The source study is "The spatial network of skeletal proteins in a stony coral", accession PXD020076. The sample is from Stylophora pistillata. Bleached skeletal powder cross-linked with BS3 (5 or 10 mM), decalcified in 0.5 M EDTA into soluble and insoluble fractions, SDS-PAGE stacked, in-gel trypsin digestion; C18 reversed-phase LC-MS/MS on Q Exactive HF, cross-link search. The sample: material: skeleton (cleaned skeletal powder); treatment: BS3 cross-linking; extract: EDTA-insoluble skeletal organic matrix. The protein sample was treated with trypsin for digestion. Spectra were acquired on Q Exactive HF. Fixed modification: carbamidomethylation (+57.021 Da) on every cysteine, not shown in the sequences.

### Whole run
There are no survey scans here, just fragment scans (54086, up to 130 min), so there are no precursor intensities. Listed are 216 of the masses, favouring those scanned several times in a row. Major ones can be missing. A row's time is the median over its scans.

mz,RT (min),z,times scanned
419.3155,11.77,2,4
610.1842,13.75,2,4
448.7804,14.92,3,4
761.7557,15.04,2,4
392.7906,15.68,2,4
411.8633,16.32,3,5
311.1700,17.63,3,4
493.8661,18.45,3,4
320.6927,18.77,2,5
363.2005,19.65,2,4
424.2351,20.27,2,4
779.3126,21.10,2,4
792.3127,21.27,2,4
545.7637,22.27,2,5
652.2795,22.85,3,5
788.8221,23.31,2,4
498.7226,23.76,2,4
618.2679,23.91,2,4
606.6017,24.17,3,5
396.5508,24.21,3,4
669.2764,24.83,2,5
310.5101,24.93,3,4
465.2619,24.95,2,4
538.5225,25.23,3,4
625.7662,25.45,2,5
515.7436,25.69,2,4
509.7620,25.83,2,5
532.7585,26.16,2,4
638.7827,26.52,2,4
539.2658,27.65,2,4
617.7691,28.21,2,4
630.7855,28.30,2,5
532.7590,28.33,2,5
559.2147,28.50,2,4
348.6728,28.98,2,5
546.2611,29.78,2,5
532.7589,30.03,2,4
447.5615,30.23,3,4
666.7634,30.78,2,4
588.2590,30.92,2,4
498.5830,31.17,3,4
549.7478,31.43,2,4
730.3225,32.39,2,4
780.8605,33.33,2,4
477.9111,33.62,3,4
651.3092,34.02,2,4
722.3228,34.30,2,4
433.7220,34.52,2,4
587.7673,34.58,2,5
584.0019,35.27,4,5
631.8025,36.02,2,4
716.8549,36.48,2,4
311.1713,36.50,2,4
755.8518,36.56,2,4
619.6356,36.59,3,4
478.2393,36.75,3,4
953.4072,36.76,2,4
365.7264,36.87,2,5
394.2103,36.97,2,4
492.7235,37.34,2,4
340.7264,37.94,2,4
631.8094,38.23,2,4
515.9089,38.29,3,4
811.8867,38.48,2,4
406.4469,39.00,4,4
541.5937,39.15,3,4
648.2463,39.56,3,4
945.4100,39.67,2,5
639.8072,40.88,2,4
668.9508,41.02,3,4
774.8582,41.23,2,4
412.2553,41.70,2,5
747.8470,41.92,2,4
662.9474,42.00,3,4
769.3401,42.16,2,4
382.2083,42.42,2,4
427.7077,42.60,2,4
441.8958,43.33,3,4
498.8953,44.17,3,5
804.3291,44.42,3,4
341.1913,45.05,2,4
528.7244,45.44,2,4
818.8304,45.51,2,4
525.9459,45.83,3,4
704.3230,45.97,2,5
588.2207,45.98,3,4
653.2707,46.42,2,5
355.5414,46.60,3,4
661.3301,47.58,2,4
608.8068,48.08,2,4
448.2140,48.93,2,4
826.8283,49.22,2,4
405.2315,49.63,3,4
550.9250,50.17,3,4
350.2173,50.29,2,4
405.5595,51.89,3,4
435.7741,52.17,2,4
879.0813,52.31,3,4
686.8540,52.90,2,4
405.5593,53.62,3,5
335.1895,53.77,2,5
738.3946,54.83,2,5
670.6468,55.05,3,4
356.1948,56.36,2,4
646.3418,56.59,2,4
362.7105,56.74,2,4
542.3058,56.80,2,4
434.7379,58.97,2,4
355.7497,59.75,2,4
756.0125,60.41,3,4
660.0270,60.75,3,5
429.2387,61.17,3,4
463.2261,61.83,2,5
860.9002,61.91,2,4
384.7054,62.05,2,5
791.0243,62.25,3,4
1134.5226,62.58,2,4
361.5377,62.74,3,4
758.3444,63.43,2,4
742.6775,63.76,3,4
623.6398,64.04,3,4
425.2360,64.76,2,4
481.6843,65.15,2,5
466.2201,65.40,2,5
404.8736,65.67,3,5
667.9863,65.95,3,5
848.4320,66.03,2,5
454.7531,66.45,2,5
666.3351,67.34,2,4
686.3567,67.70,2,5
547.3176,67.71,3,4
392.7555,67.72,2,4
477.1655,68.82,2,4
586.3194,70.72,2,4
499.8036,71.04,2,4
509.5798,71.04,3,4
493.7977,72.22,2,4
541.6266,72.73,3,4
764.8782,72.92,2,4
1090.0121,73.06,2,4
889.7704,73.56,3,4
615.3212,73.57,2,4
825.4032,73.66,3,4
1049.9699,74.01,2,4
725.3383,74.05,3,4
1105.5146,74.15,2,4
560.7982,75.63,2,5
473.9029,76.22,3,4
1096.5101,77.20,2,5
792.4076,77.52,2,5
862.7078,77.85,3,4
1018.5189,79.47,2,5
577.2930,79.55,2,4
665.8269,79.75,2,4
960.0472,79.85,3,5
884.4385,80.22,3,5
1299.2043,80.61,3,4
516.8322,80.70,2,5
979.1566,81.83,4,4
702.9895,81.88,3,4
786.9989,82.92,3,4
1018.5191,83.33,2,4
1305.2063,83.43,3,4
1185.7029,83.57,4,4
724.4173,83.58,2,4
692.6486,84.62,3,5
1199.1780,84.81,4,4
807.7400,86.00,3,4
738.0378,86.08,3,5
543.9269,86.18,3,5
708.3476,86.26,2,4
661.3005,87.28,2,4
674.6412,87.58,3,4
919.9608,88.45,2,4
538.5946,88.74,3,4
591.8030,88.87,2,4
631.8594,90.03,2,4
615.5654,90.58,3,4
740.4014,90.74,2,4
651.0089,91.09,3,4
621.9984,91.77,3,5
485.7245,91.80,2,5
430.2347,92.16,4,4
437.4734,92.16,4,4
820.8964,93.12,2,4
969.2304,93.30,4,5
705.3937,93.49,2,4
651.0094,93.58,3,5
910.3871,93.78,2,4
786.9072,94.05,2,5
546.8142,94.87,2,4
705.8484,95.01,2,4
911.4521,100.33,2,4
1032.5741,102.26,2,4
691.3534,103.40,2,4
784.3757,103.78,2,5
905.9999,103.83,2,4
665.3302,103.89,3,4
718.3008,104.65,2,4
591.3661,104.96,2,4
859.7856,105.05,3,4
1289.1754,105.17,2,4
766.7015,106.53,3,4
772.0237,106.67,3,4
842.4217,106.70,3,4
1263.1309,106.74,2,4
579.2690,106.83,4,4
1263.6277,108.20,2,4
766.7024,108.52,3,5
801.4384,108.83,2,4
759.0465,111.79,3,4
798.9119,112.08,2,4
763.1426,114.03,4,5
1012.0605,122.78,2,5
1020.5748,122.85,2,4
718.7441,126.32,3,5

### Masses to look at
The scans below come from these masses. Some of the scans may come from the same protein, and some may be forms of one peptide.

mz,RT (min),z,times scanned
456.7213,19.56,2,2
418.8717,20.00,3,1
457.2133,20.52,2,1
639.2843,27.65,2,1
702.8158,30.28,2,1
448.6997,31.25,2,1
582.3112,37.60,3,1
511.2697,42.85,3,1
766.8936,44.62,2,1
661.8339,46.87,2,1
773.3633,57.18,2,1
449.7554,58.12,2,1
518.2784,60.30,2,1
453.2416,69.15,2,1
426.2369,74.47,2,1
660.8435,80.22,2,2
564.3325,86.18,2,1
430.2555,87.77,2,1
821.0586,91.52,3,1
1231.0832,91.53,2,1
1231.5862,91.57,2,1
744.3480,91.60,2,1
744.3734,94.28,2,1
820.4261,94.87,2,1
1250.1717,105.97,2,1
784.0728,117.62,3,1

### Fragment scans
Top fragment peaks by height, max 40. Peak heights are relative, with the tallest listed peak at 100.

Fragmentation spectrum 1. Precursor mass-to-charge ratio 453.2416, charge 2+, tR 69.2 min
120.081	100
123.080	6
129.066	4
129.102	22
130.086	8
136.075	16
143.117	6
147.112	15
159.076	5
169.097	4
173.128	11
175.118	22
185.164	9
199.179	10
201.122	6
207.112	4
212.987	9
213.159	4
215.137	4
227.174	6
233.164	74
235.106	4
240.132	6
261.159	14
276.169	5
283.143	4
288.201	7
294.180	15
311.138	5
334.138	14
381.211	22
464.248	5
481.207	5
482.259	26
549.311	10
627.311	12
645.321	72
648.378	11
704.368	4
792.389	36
Peak assignments: imm F 120.081, y(1)-H2O 129.102, y(1)-NH3 130.086, imm Y 136.075, y(1) 147.112, SF-CO internal 207.112, a(2) 233.164, SF internal 235.106, b(2) 261.159, y(2)-H2O 276.169, FY-CO internal 283.143, y(2) 294.180, FY internal 311.138, y(3) 381.211, y(4)-H2O 464.248, y(4) 482.259, y(5)-H2O 627.311, y(5) 645.321, y(6) 792.389
Putative IDs:
1. LFYTSFK | 0.99
Source protein: Bis(5'-adenosyl)-triphosphatase enpp4 (enpp4, A0A2B4RFR5)

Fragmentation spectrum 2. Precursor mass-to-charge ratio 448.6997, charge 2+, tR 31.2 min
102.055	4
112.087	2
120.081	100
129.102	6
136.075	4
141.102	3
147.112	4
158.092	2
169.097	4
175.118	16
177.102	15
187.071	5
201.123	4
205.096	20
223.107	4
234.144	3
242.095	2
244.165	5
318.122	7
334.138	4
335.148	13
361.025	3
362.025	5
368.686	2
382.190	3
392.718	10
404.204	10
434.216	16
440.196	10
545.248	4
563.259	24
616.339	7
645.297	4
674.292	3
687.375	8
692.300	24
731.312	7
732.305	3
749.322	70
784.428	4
Peak assignments: imm E 102.055, imm R-NH3 112.087, imm F 120.081, y(1)-NH3 158.092, y(1) 175.118, a(2) 177.102, GE internal 187.071, b(2) 205.096, y(2)-NH3 318.122, b(3) 334.138, y(2) 335.148, y(3) 434.216, y(4)-H2O 545.248, y(4) 563.259, y(5)-H2O 674.292, y(5) 692.300, y(6)-H2O 731.312, y(6) 749.322
Putative IDs:
1. FGEEVCR | 0.95
Source protein: Thrombospondin-type laminin G domain and EAR repeat-containing protein (TSPEAR, A0A2B4SEF1)

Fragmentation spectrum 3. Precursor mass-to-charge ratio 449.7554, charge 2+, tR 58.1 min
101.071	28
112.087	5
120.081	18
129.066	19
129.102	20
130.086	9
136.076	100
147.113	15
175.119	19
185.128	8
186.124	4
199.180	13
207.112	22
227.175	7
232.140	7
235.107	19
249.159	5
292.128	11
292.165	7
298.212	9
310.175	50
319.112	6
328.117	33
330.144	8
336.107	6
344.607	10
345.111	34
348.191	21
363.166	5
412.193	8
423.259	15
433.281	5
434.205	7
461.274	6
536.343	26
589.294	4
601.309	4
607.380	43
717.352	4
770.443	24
Peak assignments: a(2) 101.071, b(2) 129.066, y(1)-H2O 129.102, y(1)-NH3 130.086, imm Y 136.076, y(1) 147.113, AL internal 185.128, LI-CO internal 199.180, AY-CO internal 207.112, LI internal 227.175, AY internal 235.107, b(3) 292.128, y(2)-H2O 292.165, ALI internal 298.212, y(2) 310.175, YAL internal 348.191, b(4) 363.166, y(3) 423.259, YALI internal 461.274, y(4) 536.343, y(5) 607.380, y(6) 770.443
Putative IDs:
1. GAYALIYK | 0.99
Source protein: Thrombospondin-type laminin G domain and EAR repeat-containing protein (TSPEAR, A0A2B4SEF1)

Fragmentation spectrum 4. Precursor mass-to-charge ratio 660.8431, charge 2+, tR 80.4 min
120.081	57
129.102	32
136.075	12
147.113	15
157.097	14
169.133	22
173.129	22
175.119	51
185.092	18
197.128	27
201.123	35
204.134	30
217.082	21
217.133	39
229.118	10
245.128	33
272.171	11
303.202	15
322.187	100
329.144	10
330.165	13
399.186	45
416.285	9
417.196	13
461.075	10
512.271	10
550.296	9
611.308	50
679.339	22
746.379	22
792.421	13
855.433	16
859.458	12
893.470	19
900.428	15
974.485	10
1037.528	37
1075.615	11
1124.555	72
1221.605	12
Peak assignments: imm F 120.081, PS-CO internal 157.097, a(2) 169.133, y(1) 175.119, PS internal 185.092, b(2) 197.128, LD-CO internal 201.123, LD internal 229.118, y(2) 322.187, PSGS internal 329.144, y(4) 550.296, y(11)++ 611.308, y(5) 679.339, y(6) 792.421, y(7) 893.470, y(9) 1037.528, y(10) 1124.555, y(11) 1221.605
Putative IDs:
1. VPSGSTLELDFR | 0.75
2. other | 0.25

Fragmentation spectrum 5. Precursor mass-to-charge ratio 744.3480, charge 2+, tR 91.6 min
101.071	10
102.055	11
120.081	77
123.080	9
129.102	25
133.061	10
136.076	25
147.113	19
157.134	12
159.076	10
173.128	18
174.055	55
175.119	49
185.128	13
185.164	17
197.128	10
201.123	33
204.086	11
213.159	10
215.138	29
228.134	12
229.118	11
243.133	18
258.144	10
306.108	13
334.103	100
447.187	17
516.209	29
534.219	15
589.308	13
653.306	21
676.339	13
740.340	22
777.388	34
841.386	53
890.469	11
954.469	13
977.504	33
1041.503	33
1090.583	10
Peak assignments: imm F 120.081, IS-CO internal 173.128, y(1) 175.119, IT-H2O internal 197.128, IS internal 201.123, IT internal 215.138, a(2) 306.108, b(2) 334.103, b(3) 447.187, b(4)-H2O 516.209, b(4) 534.219, y(5)-CH4SO 589.308, y(5) 653.306, y(6)-CH4SO 676.339, y(6) 740.340, y(7)-CH4SO 777.388, y(7) 841.386, y(8)-CH4SO 890.469, y(8) 954.469, y(9)-CH4SO 977.504, y(9) 1041.503, y(10)-CH4SO 1090.583
Putative IDs:
1. DW(diox)ISITSPFM(ox)SR | 0.75
2. DW(diox)ISITSP(ox)FMSR | 0.10
Too few site-determining ions to place the modification firmly.
Source protein: Thrombospondin-type laminin G domain and EAR repeat-containing protein (TSPEAR, A0A2B4SEF1)

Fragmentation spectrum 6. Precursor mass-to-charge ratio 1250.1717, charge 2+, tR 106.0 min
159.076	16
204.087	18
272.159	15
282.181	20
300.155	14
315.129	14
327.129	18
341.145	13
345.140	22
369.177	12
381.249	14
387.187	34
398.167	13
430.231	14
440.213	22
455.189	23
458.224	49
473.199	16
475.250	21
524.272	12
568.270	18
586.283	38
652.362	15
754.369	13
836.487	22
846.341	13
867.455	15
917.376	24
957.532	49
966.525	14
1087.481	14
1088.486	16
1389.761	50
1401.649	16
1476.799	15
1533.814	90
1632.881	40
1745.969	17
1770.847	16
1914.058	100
Peak assignments: b(2) 159.076, b(3) 272.159, PAL internal 282.181, AID internal 300.155, DAQ internal 315.129, b(4)-H2O 369.177, PALV internal 381.249, b(4) 387.187, a(5) 430.231, b(5)-H2O 440.213, b(5) 458.224, y(4) 524.272, b(6)-H2O 568.270, b(6) 586.283, y(5) 652.362, b(8) 754.369, y(7) 836.487, b(9) 867.455, y(18)++ 957.532, b(10) 966.525, y(12) 1389.761, y(13) 1476.799, y(14) 1533.814, y(15) 1632.881, y(16) 1745.969, y(18) 1914.058
Putative IDs:
1. SAIDAQPALVGSPVLEDALKETFK | 0.75
2. other | 0.25

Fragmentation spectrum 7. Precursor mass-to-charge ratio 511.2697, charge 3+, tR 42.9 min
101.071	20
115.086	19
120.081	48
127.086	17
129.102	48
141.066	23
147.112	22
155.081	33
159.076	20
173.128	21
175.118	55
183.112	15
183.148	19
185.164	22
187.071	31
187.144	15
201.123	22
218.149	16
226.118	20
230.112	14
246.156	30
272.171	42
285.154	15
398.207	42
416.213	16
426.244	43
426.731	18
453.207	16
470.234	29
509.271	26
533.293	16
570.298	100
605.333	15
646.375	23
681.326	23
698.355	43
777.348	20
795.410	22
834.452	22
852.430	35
Peak assignments: a(1) 101.071, GP-CO internal 127.086, GP internal 155.081, y(1) 175.118, PQ internal 226.118, y(2) 272.171, b(3) 285.154, y(8)++ 398.207, y(4) 426.244, b(5)-NH3 453.207, b(5) 470.234, y(6) 570.298, y(7)-NH3 681.326, y(7) 698.355, y(8) 795.410, b(9) 834.452, y(9) 852.430
Putative IDs:
1. QGVQGPIGPQGSPGPR | 0.99
Source protein: Thrombospondin-type laminin G domain and EAR repeat-containing protein (TSPEAR, A0A2B4SEF1)

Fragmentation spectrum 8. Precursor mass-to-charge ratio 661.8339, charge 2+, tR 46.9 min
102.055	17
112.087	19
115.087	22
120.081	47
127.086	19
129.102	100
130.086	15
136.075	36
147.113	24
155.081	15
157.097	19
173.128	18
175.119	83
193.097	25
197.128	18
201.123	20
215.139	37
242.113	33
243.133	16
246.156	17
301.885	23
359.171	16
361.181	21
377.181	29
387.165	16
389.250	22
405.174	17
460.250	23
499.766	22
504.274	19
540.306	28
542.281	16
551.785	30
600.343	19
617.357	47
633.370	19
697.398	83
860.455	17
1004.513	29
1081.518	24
Peak assignments: none
Putative IDs: none found

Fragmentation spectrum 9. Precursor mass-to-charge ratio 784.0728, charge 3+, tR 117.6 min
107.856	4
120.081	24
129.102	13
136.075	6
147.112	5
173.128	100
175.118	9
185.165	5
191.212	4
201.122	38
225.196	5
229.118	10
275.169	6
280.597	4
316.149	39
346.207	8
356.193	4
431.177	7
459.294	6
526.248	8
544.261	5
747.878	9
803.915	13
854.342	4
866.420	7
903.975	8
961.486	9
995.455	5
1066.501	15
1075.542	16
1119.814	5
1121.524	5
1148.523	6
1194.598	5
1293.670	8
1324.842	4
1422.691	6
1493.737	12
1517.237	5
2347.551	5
Peak assignments: y(1)-H2O 129.102, imm Y 136.075, y(1) 147.112, a(2) 173.128, b(2) 201.122, LD internal 229.118, y(2) 275.169, b(3) 316.149, y(3) 346.207, DLDS internal 431.177, y(4) 459.294, b(5)-H2O 526.248, b(5) 544.261, y(14)++ 803.915, y(7) 866.420, y(16)++ 903.975, y(17)++ 961.486, y(8) 995.455, y(9) 1066.501, y(19)++ 1075.542, y(10) 1194.598, y(11) 1293.670, y(12) 1422.691, y(13) 1493.737
Putative IDs:
1. SLDLDSIIAEVKAQ(deam)YEDIAQK | 0.99
Source protein: Keratin, type II cytoskeletal 1 (KRT1, P04264, Homo sapiens) (or a close relative), a common contaminant

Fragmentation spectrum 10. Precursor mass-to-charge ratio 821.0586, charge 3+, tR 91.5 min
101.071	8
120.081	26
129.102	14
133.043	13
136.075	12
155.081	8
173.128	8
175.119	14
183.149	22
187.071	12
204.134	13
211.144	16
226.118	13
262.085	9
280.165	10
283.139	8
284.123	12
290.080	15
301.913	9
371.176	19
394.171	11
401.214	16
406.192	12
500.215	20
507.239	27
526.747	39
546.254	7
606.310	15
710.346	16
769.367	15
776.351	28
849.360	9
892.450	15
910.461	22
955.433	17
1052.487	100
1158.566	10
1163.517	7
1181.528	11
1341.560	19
Peak assignments: imm Q 101.071, y(1)-H2O 129.102, imm C(cam) 133.043, imm Y 136.075, GP internal 155.081, LP-CO internal 183.149, b(2) 187.071, y(2) 204.134, LP internal 211.144, PQ internal 226.118, CE-CO internal 262.085, QGP internal 283.139, EPG internal 284.123, CE internal 290.080, PIC internal 371.176, y(4) 406.192, PICE internal 500.215, y(5) 507.239, y(10)++ 526.747, PGEYV internal 546.254, y(6) 606.310, b(7) 710.346, y(7) 769.367, y(14)++ 776.351, b(9)-H2O 892.450, b(9) 910.461, y(9) 955.433, y(10) 1052.487, y(11)-H2O 1163.517, y(11) 1181.528, y(12) 1341.560
Putative IDs:
1. GEQGPQISLPICEPGEYVTSDGK | 0.99
Source protein: Thrombospondin-type laminin G domain and EAR repeat-containing protein (TSPEAR, A0A2B4SEF1)

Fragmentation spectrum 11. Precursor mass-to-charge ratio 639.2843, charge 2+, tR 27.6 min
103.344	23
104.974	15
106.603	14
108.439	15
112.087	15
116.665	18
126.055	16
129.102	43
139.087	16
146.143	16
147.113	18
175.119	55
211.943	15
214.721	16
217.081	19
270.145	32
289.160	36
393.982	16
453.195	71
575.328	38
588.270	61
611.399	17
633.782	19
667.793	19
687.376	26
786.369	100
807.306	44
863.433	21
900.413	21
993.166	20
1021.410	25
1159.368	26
Peak assignments: none
Putative IDs: none found

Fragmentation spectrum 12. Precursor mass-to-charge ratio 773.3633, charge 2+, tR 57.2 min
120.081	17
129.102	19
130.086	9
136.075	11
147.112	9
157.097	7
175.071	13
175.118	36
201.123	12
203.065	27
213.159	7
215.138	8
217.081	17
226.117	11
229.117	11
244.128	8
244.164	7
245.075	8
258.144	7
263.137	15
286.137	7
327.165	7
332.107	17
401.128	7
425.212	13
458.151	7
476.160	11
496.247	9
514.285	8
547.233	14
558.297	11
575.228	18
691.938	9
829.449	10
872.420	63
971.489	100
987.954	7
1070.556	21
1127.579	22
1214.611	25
Peak assignments: GV-CO internal 129.102, imm Y 136.075, GV internal 157.097, a(2) 175.071, y(1) 175.118, b(2) 203.065, ES internal 217.081, SGV-H2O internal 226.117, SGV internal 244.128, DE internal 245.075, b(3) 332.107, b(4)-H2O 401.128, y(3) 425.212, b(5)-H2O 458.151, b(5) 476.160, y(4) 496.247, a(6) 547.233, b(6) 575.228, y(7) 872.420, y(8) 971.489, y(9) 1070.556, y(10) 1127.579, y(11) 1214.611
Putative IDs:
1. SDESGVVVNYASYR | 0.99
Source protein: Bis(5'-adenosyl)-triphosphatase enpp4 (enpp4, A0A2B4RFR5)

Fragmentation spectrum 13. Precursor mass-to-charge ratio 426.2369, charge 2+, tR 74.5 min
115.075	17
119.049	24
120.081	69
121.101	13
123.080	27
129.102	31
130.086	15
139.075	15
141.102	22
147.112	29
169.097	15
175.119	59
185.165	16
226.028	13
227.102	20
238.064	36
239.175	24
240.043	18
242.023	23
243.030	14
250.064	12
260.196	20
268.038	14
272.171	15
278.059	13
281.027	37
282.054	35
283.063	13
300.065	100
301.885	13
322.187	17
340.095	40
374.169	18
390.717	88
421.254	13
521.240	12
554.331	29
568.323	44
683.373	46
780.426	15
Peak assignments: imm F 120.081, y(1)-H2O 129.102, y(1)-NH3 130.086, a(2) 141.102, y(1) 147.112, b(2) 169.097, y(2) 260.196, PEF internal 374.169, y(6)++ 390.717, PEFF internal 521.240, y(4) 554.331, y(5) 683.373, y(6) 780.426
Putative IDs:
1. APEFFLK | 0.85
2. other | 0.15
Source protein: Uncharacterized protein (AWC38_SpisGene16623, A0A2B4RR00)

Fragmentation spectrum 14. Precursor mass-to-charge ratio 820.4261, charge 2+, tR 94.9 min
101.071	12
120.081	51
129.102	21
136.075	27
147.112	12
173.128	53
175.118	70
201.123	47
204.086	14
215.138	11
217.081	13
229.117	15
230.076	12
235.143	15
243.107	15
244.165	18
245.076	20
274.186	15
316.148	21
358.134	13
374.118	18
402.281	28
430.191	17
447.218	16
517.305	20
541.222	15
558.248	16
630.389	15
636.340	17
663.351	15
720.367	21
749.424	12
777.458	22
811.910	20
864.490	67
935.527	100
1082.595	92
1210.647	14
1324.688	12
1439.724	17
Peak assignments: imm Q 101.071, imm F 120.081, a(2) 173.128, y(1) 175.118, b(2) 201.123, LN(deam) internal 229.117, N(deam)N internal 230.076, NQ internal 243.107, y(2) 274.186, b(3) 316.148, N(deam)NQ internal 358.134, y(3) 402.281, b(4) 430.191, y(4) 517.305, b(5)-NH3 541.222, b(5) 558.248, y(5) 630.389, y(12)++ 720.367, y(6) 777.458, prec-NH3++ 811.910, y(7) 864.490, y(8) 935.527, y(9) 1082.595, y(10) 1210.647, y(11) 1324.688, y(12) 1439.724
Putative IDs:
1. SLN(deam)NQFASFIDKVR | 0.98
Source protein: Keratin, type II cytoskeletal 1 (KRT1, P04264, Homo sapiens) (or a close relative), a common contaminant

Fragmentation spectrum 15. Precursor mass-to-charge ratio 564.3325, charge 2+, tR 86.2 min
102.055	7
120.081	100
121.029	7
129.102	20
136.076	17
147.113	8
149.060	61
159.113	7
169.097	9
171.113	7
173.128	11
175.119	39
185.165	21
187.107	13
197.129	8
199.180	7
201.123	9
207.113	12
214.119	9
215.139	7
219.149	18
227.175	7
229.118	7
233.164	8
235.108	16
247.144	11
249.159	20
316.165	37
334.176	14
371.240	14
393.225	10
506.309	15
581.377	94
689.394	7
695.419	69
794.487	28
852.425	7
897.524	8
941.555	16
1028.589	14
Peak assignments: imm F 120.081, a(2) 159.113, b(2)-H2O 169.097, y(1) 175.119, b(2) 187.107, PV internal 197.129, SF-CO internal 207.113, VN internal 214.119, FV-CO internal 219.149, SF internal 235.108, FV internal 247.144, b(3)-H2O 316.165, b(3) 334.176, y(3) 371.240, y(5) 581.377, y(6) 695.419, y(7) 794.487, y(8) 941.555, y(9) 1028.589
Putative IDs:
1. VSFVNPLPVR | 0.99
Source protein: protein-glutamine gamma-glutamyltransferase (TGM1, A0A2B4SLJ2)

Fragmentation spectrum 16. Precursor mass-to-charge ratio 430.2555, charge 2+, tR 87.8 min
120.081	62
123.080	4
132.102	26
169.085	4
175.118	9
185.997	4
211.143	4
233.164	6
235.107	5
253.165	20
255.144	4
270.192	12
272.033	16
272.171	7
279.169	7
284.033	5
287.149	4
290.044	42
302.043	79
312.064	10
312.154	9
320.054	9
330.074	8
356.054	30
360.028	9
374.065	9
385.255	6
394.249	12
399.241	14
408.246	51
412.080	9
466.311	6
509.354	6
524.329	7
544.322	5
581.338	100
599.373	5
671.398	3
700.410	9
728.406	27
Peak assignments: imm F 120.081, y(1) 132.102, b(2)-NH3 253.165, b(2) 270.192, y(2) 279.169, PVD internal 312.154, b(4) 466.311, b(5) 581.338, a(6) 700.410, b(6) 728.406
Putative IDs:
1. IRPVDFL | 0.90
Source protein: Angiopoietin-related protein 7 (ANGPTL7, A0A2B4S0C9)

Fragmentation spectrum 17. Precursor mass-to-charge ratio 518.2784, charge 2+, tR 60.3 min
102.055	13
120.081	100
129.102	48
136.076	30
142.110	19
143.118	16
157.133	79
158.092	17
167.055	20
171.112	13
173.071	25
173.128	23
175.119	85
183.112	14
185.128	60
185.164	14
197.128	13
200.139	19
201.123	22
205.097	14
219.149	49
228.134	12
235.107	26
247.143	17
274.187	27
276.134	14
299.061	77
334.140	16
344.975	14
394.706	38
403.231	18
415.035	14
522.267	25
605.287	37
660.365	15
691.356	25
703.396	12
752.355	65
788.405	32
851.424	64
Peak assignments: none
Putative IDs: unidentified

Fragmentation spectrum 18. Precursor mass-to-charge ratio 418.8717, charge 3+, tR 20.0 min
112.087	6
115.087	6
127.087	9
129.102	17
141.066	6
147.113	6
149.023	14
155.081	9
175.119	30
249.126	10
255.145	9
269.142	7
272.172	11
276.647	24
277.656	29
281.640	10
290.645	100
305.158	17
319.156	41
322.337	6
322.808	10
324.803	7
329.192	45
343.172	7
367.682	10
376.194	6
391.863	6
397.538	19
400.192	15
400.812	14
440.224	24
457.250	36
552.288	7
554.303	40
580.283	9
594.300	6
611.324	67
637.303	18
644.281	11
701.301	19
Peak assignments: imm R-NH3 112.087, GP-CO internal 127.087, GP internal 155.081, y(1) 175.119, b(5)++ 249.126, y(2)-NH3 255.145, y(5)-NH3++ 269.142, y(2) 272.172, y(5)++ 277.656, y(3) 329.192, b(3) 343.172, prec-CH4SO+++ 397.538, b(4) 400.192, y(4)-NH3 440.224, y(4) 457.250, y(5) 554.303, b(6)-CH4SO 580.283, y(6)-NH3 594.300, y(6) 611.324, b(7)-CH4SO 637.303, b(6) 644.281, b(7) 701.301
Putative IDs:
1. GERGPM(ox)GPQGPR | 0.99
Source protein: Thrombospondin-type laminin G domain and EAR repeat-containing protein (TSPEAR, A0A2B4SEF1)

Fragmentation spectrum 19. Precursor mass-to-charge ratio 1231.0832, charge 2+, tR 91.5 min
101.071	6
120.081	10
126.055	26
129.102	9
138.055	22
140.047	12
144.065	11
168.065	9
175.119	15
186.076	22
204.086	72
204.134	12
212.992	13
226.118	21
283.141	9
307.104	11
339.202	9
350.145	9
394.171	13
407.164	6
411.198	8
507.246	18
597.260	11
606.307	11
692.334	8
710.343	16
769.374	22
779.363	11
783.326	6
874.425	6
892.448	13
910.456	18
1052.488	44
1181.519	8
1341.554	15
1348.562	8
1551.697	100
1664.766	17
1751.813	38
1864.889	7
Same neutral mass as scan 10, at another charge and at about the same time. Recurring here: that scan's b(9), y(2), y(5), y(6), y(7), y(10), y(11) and y(12).
Peak assignments: imm Q 101.071, y(1)-H2O 129.102, y(2) 204.134, PQ internal 226.118, QGP internal 283.141, PQI internal 339.202, QGPQ internal 411.198, y(5) 507.246, b(6) 597.260, y(6) 606.307, b(7)-H2O 692.334, b(7) 710.343, y(7) 769.374, b(8)-H2O 779.363, b(9)-H2O 892.448, b(9) 910.456, y(10) 1052.488, y(11) 1181.519, y(12) 1341.554, y(14) 1551.697, y(15) 1664.766, y(16) 1751.813, y(17) 1864.889
Putative IDs:
1. GEQGPQISLPICEPGEYVTSDGK | 0.99
Source protein: Thrombospondin-type laminin G domain and EAR repeat-containing protein (TSPEAR, A0A2B4SEF1)

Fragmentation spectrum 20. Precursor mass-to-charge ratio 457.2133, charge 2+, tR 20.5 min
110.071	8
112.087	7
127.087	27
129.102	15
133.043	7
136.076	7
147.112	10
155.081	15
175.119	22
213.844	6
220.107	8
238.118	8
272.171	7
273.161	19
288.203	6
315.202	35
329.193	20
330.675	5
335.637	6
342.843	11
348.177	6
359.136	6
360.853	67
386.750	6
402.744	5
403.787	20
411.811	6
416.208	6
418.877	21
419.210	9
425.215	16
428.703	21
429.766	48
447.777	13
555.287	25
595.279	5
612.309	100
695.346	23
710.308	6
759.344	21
Relative to scan 18, this peptide measures about 341.18 Da lighter. Recurring here: that scan's y(1), y(2) and y(3).
Peak assignments: imm R-NH3 112.087, a(2) 127.087, b(2) 155.081, y(1) 175.119, b(3)-CH4SO 238.118, y(2) 272.171, y(3) 329.193, b(4) 359.136, prec-CH4SO++ 425.215, y(8)++ 428.703, y(5) 555.287, y(6)-NH3 595.279, y(6) 612.309, y(7)-CH4SO 695.346, y(7) 759.344
Putative IDs:
1. GPM(ox)GPQ(deam)GPR | 0.98
Source protein: Thrombospondin-type laminin G domain and EAR repeat-containing protein (TSPEAR, A0A2B4SEF1)

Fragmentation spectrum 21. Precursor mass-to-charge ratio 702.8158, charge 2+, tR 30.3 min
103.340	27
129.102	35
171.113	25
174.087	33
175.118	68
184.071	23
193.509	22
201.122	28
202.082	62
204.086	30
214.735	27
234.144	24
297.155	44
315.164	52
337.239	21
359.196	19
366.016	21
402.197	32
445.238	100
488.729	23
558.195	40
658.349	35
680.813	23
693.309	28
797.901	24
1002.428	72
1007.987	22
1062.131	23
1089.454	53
Peak assignments: none
Putative IDs: unassigned

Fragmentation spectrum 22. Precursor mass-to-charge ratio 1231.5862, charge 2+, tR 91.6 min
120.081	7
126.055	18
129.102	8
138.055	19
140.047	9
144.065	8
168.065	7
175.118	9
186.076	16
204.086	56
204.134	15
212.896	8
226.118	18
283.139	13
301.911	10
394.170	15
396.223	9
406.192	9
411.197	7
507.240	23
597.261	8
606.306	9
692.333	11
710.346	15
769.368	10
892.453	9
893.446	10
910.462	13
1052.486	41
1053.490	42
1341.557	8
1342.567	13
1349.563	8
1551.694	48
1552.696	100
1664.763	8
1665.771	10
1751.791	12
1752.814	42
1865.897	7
Peak assignments: y(1)-H2O 129.102, y(2) 204.134, QGP internal 283.139, GPQI internal 396.223, y(4) 406.192, QGPQ internal 411.197, y(5) 507.240, b(6) 597.261, y(6) 606.306, b(7)-H2O 692.333, b(7) 710.346, y(7) 769.368, b(9)-H2O 892.453, b(9)-NH3 893.446, b(9) 910.462, y(10) 1052.486, y(10) isotope 1053.490, y(12) 1341.557, y(12) isotope 1342.567, y(14) 1551.694, y(14) isotope 1552.696, y(15) 1664.763, y(15) isotope 1665.771, y(16) 1751.791
Putative IDs:
1. GEQGPQISLPICEPGEYVTSDGK with an M+1 precursor | 0.99
Source protein: Thrombospondin-type laminin G domain and EAR repeat-containing protein (TSPEAR, A0A2B4SEF1)

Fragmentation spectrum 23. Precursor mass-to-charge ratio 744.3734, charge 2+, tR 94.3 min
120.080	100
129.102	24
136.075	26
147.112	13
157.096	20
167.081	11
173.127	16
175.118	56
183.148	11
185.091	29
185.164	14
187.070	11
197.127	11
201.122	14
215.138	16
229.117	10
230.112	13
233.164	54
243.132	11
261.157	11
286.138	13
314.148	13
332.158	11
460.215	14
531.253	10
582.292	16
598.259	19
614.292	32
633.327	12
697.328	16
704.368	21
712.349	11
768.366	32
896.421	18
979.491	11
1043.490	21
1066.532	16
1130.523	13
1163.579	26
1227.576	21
Peak assignments: imm F 120.080, PS-CO internal 157.096, PS-H2O internal 167.081, y(1) 175.118, PS internal 185.091, VE-CO internal 201.122, VE internal 229.117, a(2) 233.164, b(2) 261.157, PSF-H2O internal 314.148, PSF internal 332.158, PSFQ internal 460.215, PSFQA internal 531.253, y(10)-CH4SO++ 582.292, y(4) 598.259, y(10)++ 614.292, y(5)-CH4SO 633.327, y(5) 697.328, y(6)-CH4SO 704.368, y(6) 768.366, y(7) 896.421, y(8)-CH4SO 979.491, y(8) 1043.490, y(9) 1130.523, y(10)-CH4SO 1163.579, y(10) 1227.576
Putative IDs:
1. FLPSFQAVEFM(ox)R | 0.99
Source protein: N(4)-(beta-N-acetylglucosaminyl)-L-asparaginase (AWC38_SpisGene6709, A0A2B4SJF1)

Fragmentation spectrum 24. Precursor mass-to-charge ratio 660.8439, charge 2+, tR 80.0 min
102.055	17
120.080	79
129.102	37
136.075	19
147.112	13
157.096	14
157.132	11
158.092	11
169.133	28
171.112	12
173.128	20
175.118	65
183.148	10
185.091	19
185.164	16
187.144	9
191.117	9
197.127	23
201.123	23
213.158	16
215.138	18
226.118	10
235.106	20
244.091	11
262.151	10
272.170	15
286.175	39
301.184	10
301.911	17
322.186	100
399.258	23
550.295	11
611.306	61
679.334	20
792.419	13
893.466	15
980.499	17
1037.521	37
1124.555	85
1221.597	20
Peak assignments: imm E 102.055, imm F 120.080, PS-CO internal 157.096, y(1)-NH3 158.092, a(2) 169.133, y(1) 175.118, PS internal 185.091, TL-CO internal 187.144, b(2) 197.127, TL internal 215.138, y(2) 322.186, y(4) 550.295, y(11)++ 611.306, y(5) 679.334, y(6) 792.419, y(7) 893.466, y(8) 980.499, y(9) 1037.521, y(10) 1124.555, y(11) 1221.597
Putative IDs:
1. VPSGSTLELDFR | 0.75
2. other | 0.25

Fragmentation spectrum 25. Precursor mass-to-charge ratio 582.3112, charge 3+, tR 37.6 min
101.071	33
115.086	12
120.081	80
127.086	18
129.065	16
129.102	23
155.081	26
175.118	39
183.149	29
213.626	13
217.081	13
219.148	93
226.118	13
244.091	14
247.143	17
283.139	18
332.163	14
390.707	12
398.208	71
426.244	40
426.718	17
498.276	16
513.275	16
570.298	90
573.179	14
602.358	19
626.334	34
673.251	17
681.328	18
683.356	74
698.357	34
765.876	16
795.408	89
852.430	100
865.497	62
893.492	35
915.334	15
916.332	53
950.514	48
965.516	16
Compared with scan 7, this peptide measures about 213.12 Da heavier. Recurring here: that scan's y(1), y(4), y(6), y(7), y(8), y(8)++ and y(9). Moved by the same mass: that scan's b(3) to 498.276 (b(5) here), b(5) to 683.356 (b(7) here).
Peak assignments: imm Q 101.071, GP-CO internal 127.086, GP internal 155.081, y(1) 175.118, y(4)++ 213.626, PQ internal 226.118, QGP internal 283.139, b(8)++ 390.707, y(8)++ 398.208, y(4) 426.244, y(9)++ 426.718, b(5) 498.276, y(5) 513.275, y(6) 570.298, b(6) 626.334, y(7)-NH3 681.328, b(7) 683.356, y(7) 698.357, y(8) 795.408, y(9) 852.430, a(9) 865.497, b(9) 893.492, b(10) 950.514, y(10) 965.516
Putative IDs:
1. GRQGVQGPIGPQGSPGPR | 0.99
Source protein: Thrombospondin-type laminin G domain and EAR repeat-containing protein (TSPEAR, A0A2B4SEF1)

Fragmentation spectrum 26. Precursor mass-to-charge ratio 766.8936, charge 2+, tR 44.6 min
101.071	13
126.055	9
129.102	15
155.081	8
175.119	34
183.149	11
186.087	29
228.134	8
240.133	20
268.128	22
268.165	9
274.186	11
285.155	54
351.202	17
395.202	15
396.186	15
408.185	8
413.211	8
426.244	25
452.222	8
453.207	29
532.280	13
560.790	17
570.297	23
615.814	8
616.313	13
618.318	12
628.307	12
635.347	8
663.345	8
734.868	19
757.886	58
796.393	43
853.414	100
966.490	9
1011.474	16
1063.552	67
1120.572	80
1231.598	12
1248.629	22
Against scan 7, this peptide measures about 0.99 Da heavier. Shared peaks include scan 7's b(3), y(1), y(4) and y(6). Shifted by that mass: that scan's y(8) to 796.393, y(9) to 853.414.
Peak assignments: a(1) 101.071, GP internal 155.081, y(1) 175.119, b(2) 186.087, VQ internal 228.134, b(3)-NH3 268.128, GPI internal 268.165, b(3) 285.155, b(4)-H2O 395.202, b(4)-NH3 396.186, b(4) 413.211, y(4) 426.244, b(5)-H2O 452.222, b(5)-NH3 453.207, y(11)++ 532.280, y(12)++ 560.790, y(6) 570.297, y(13)-H2O++ 615.814, b(7)-NH3 663.345, prec-H2O++ 757.886, y(8) 796.393, y(9) 853.414, y(10) 966.490, y(11) 1063.552, y(12) 1120.572, y(13)-NH3 1231.598, y(13) 1248.629
Putative IDs:
1. QGVQGPIGPQ(deam)GSPGPR | 0.98
Source protein: Thrombospondin-type laminin G domain and EAR repeat-containing protein (TSPEAR, A0A2B4SEF1)

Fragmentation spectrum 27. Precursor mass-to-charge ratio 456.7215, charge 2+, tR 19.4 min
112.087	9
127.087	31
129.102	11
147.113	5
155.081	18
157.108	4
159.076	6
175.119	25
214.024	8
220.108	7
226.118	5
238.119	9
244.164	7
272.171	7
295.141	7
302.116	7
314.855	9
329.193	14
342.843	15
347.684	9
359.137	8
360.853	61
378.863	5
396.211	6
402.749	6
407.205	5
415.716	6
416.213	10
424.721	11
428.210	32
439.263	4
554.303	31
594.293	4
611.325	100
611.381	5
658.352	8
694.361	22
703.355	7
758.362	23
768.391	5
Against scan 20, the neutral mass is about 0.98 Da lighter. Recurring here: scan 20's b(2), b(4), y(1), y(2) and y(3). Moved by the same mass, divided by the ion's charge: scan 20's y(5) to 554.303, y(6) to 611.325, y(7) to 758.362, y(8)++ to 428.210.
Peak assignments: imm R-NH3 112.087, a(2) 127.087, b(2) 155.081, y(1)-H2O 157.108, y(1) 175.119, PQ internal 226.118, b(3)-CH4SO 238.119, y(2) 272.171, b(4)-CH4SO 295.141, b(3) 302.116, y(3) 329.193, b(4) 359.137, y(8)-CH4SO++ 396.211, prec-CH4SO++ 424.721, y(8)++ 428.210, y(5) 554.303, y(6)-NH3 594.293, y(6) 611.325, y(7)-CH4SO 694.361, y(7) 758.362
Putative IDs:
1. GPM(ox)GPQGPR | 0.99
Source protein: Thrombospondin-type laminin G domain and EAR repeat-containing protein (TSPEAR, A0A2B4SEF1)

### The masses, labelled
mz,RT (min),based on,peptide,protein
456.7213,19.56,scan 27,GPM(ox)GPQGPR,TSPEAR
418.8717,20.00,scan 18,GERGPM(ox)GPQGPR,TSPEAR
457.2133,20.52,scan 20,GPM(ox)GPQ(deam)GPR,TSPEAR
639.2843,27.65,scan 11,not assigned,-
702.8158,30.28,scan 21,not assigned,-
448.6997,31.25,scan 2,FGEEVCR,TSPEAR
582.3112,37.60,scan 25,GRQGVQGPIGPQGSPGPR,TSPEAR
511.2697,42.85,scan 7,QGVQGPIGPQGSPGPR,TSPEAR
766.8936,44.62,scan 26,QGVQGPIGPQ(deam)GSPGPR,TSPEAR
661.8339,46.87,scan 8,not assigned,-
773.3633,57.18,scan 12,SDESGVVVNYASYR,enpp4
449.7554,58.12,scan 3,GAYALIYK,TSPEAR
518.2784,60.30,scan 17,not assigned,-
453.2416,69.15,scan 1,LFYTSFK,enpp4
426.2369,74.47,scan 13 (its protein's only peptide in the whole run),APEFFLK,Uncharacterized protein (A0A2B4RR00) (rests on one peptide)
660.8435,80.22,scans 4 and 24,VPSGSTLELDFR (uncertain),-
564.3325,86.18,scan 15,VSFVNPLPVR,TGM1
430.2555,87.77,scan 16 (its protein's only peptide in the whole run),IRPVDFL,ANGPTL7 (rests on one peptide)
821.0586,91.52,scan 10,GEQGPQISLPICEPGEYVTSDGK,TSPEAR
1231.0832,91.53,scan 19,GEQGPQISLPICEPGEYVTSDGK,TSPEAR
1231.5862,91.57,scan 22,GEQGPQISLPICEPGEYVTSDGK with an M+1 precursor,TSPEAR
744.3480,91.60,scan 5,DW(diox)ISITSPFM(ox)SR (site uncertain),TSPEAR
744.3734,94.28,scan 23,FLPSFQAVEFM(ox)R,N(4)-(beta-N-acetylglucosaminyl)-L-asparaginase (A0A2B4SJF1)
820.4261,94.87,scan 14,SLN(deam)NQFASFIDKVR,"KRT1 of Homo sapiens (or a close relative), a contaminant"
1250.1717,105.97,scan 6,SAIDAQPALVGSPVLEDALKETFK (uncertain),-
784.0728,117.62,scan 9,SLDLDSIIAEVKAQ(deam)YEDIAQK,"KRT1 of Homo sapiens (or a close relative), a contaminant"

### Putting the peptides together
- Scans 1 and 12: 2 peptides of Bis(5'-adenosyl)-triphosphatase enpp4 (enpp4, A0A2B4RFR5). These scans cover residues 193-199 and 269-282 of its 540 residues.
- Scans 2, 3, 5, 7, 10, 18, 19, 20, 22, 25, 26 and 27: 8 peptides of Thrombospondin-type laminin G domain and EAR repeat-containing protein (TSPEAR, A0A2B4SEF1). These scans cover residues 61-113, 120-126, 348-355 and 420-431 of its 497 residues.
- Scans 9 and 14: 2 peptides of Keratin, type II cytoskeletal 1 (KRT1, P04264, Homo sapiens), a common contaminant. These scans cover residues 186-199 and 344-364 of its 644 residues.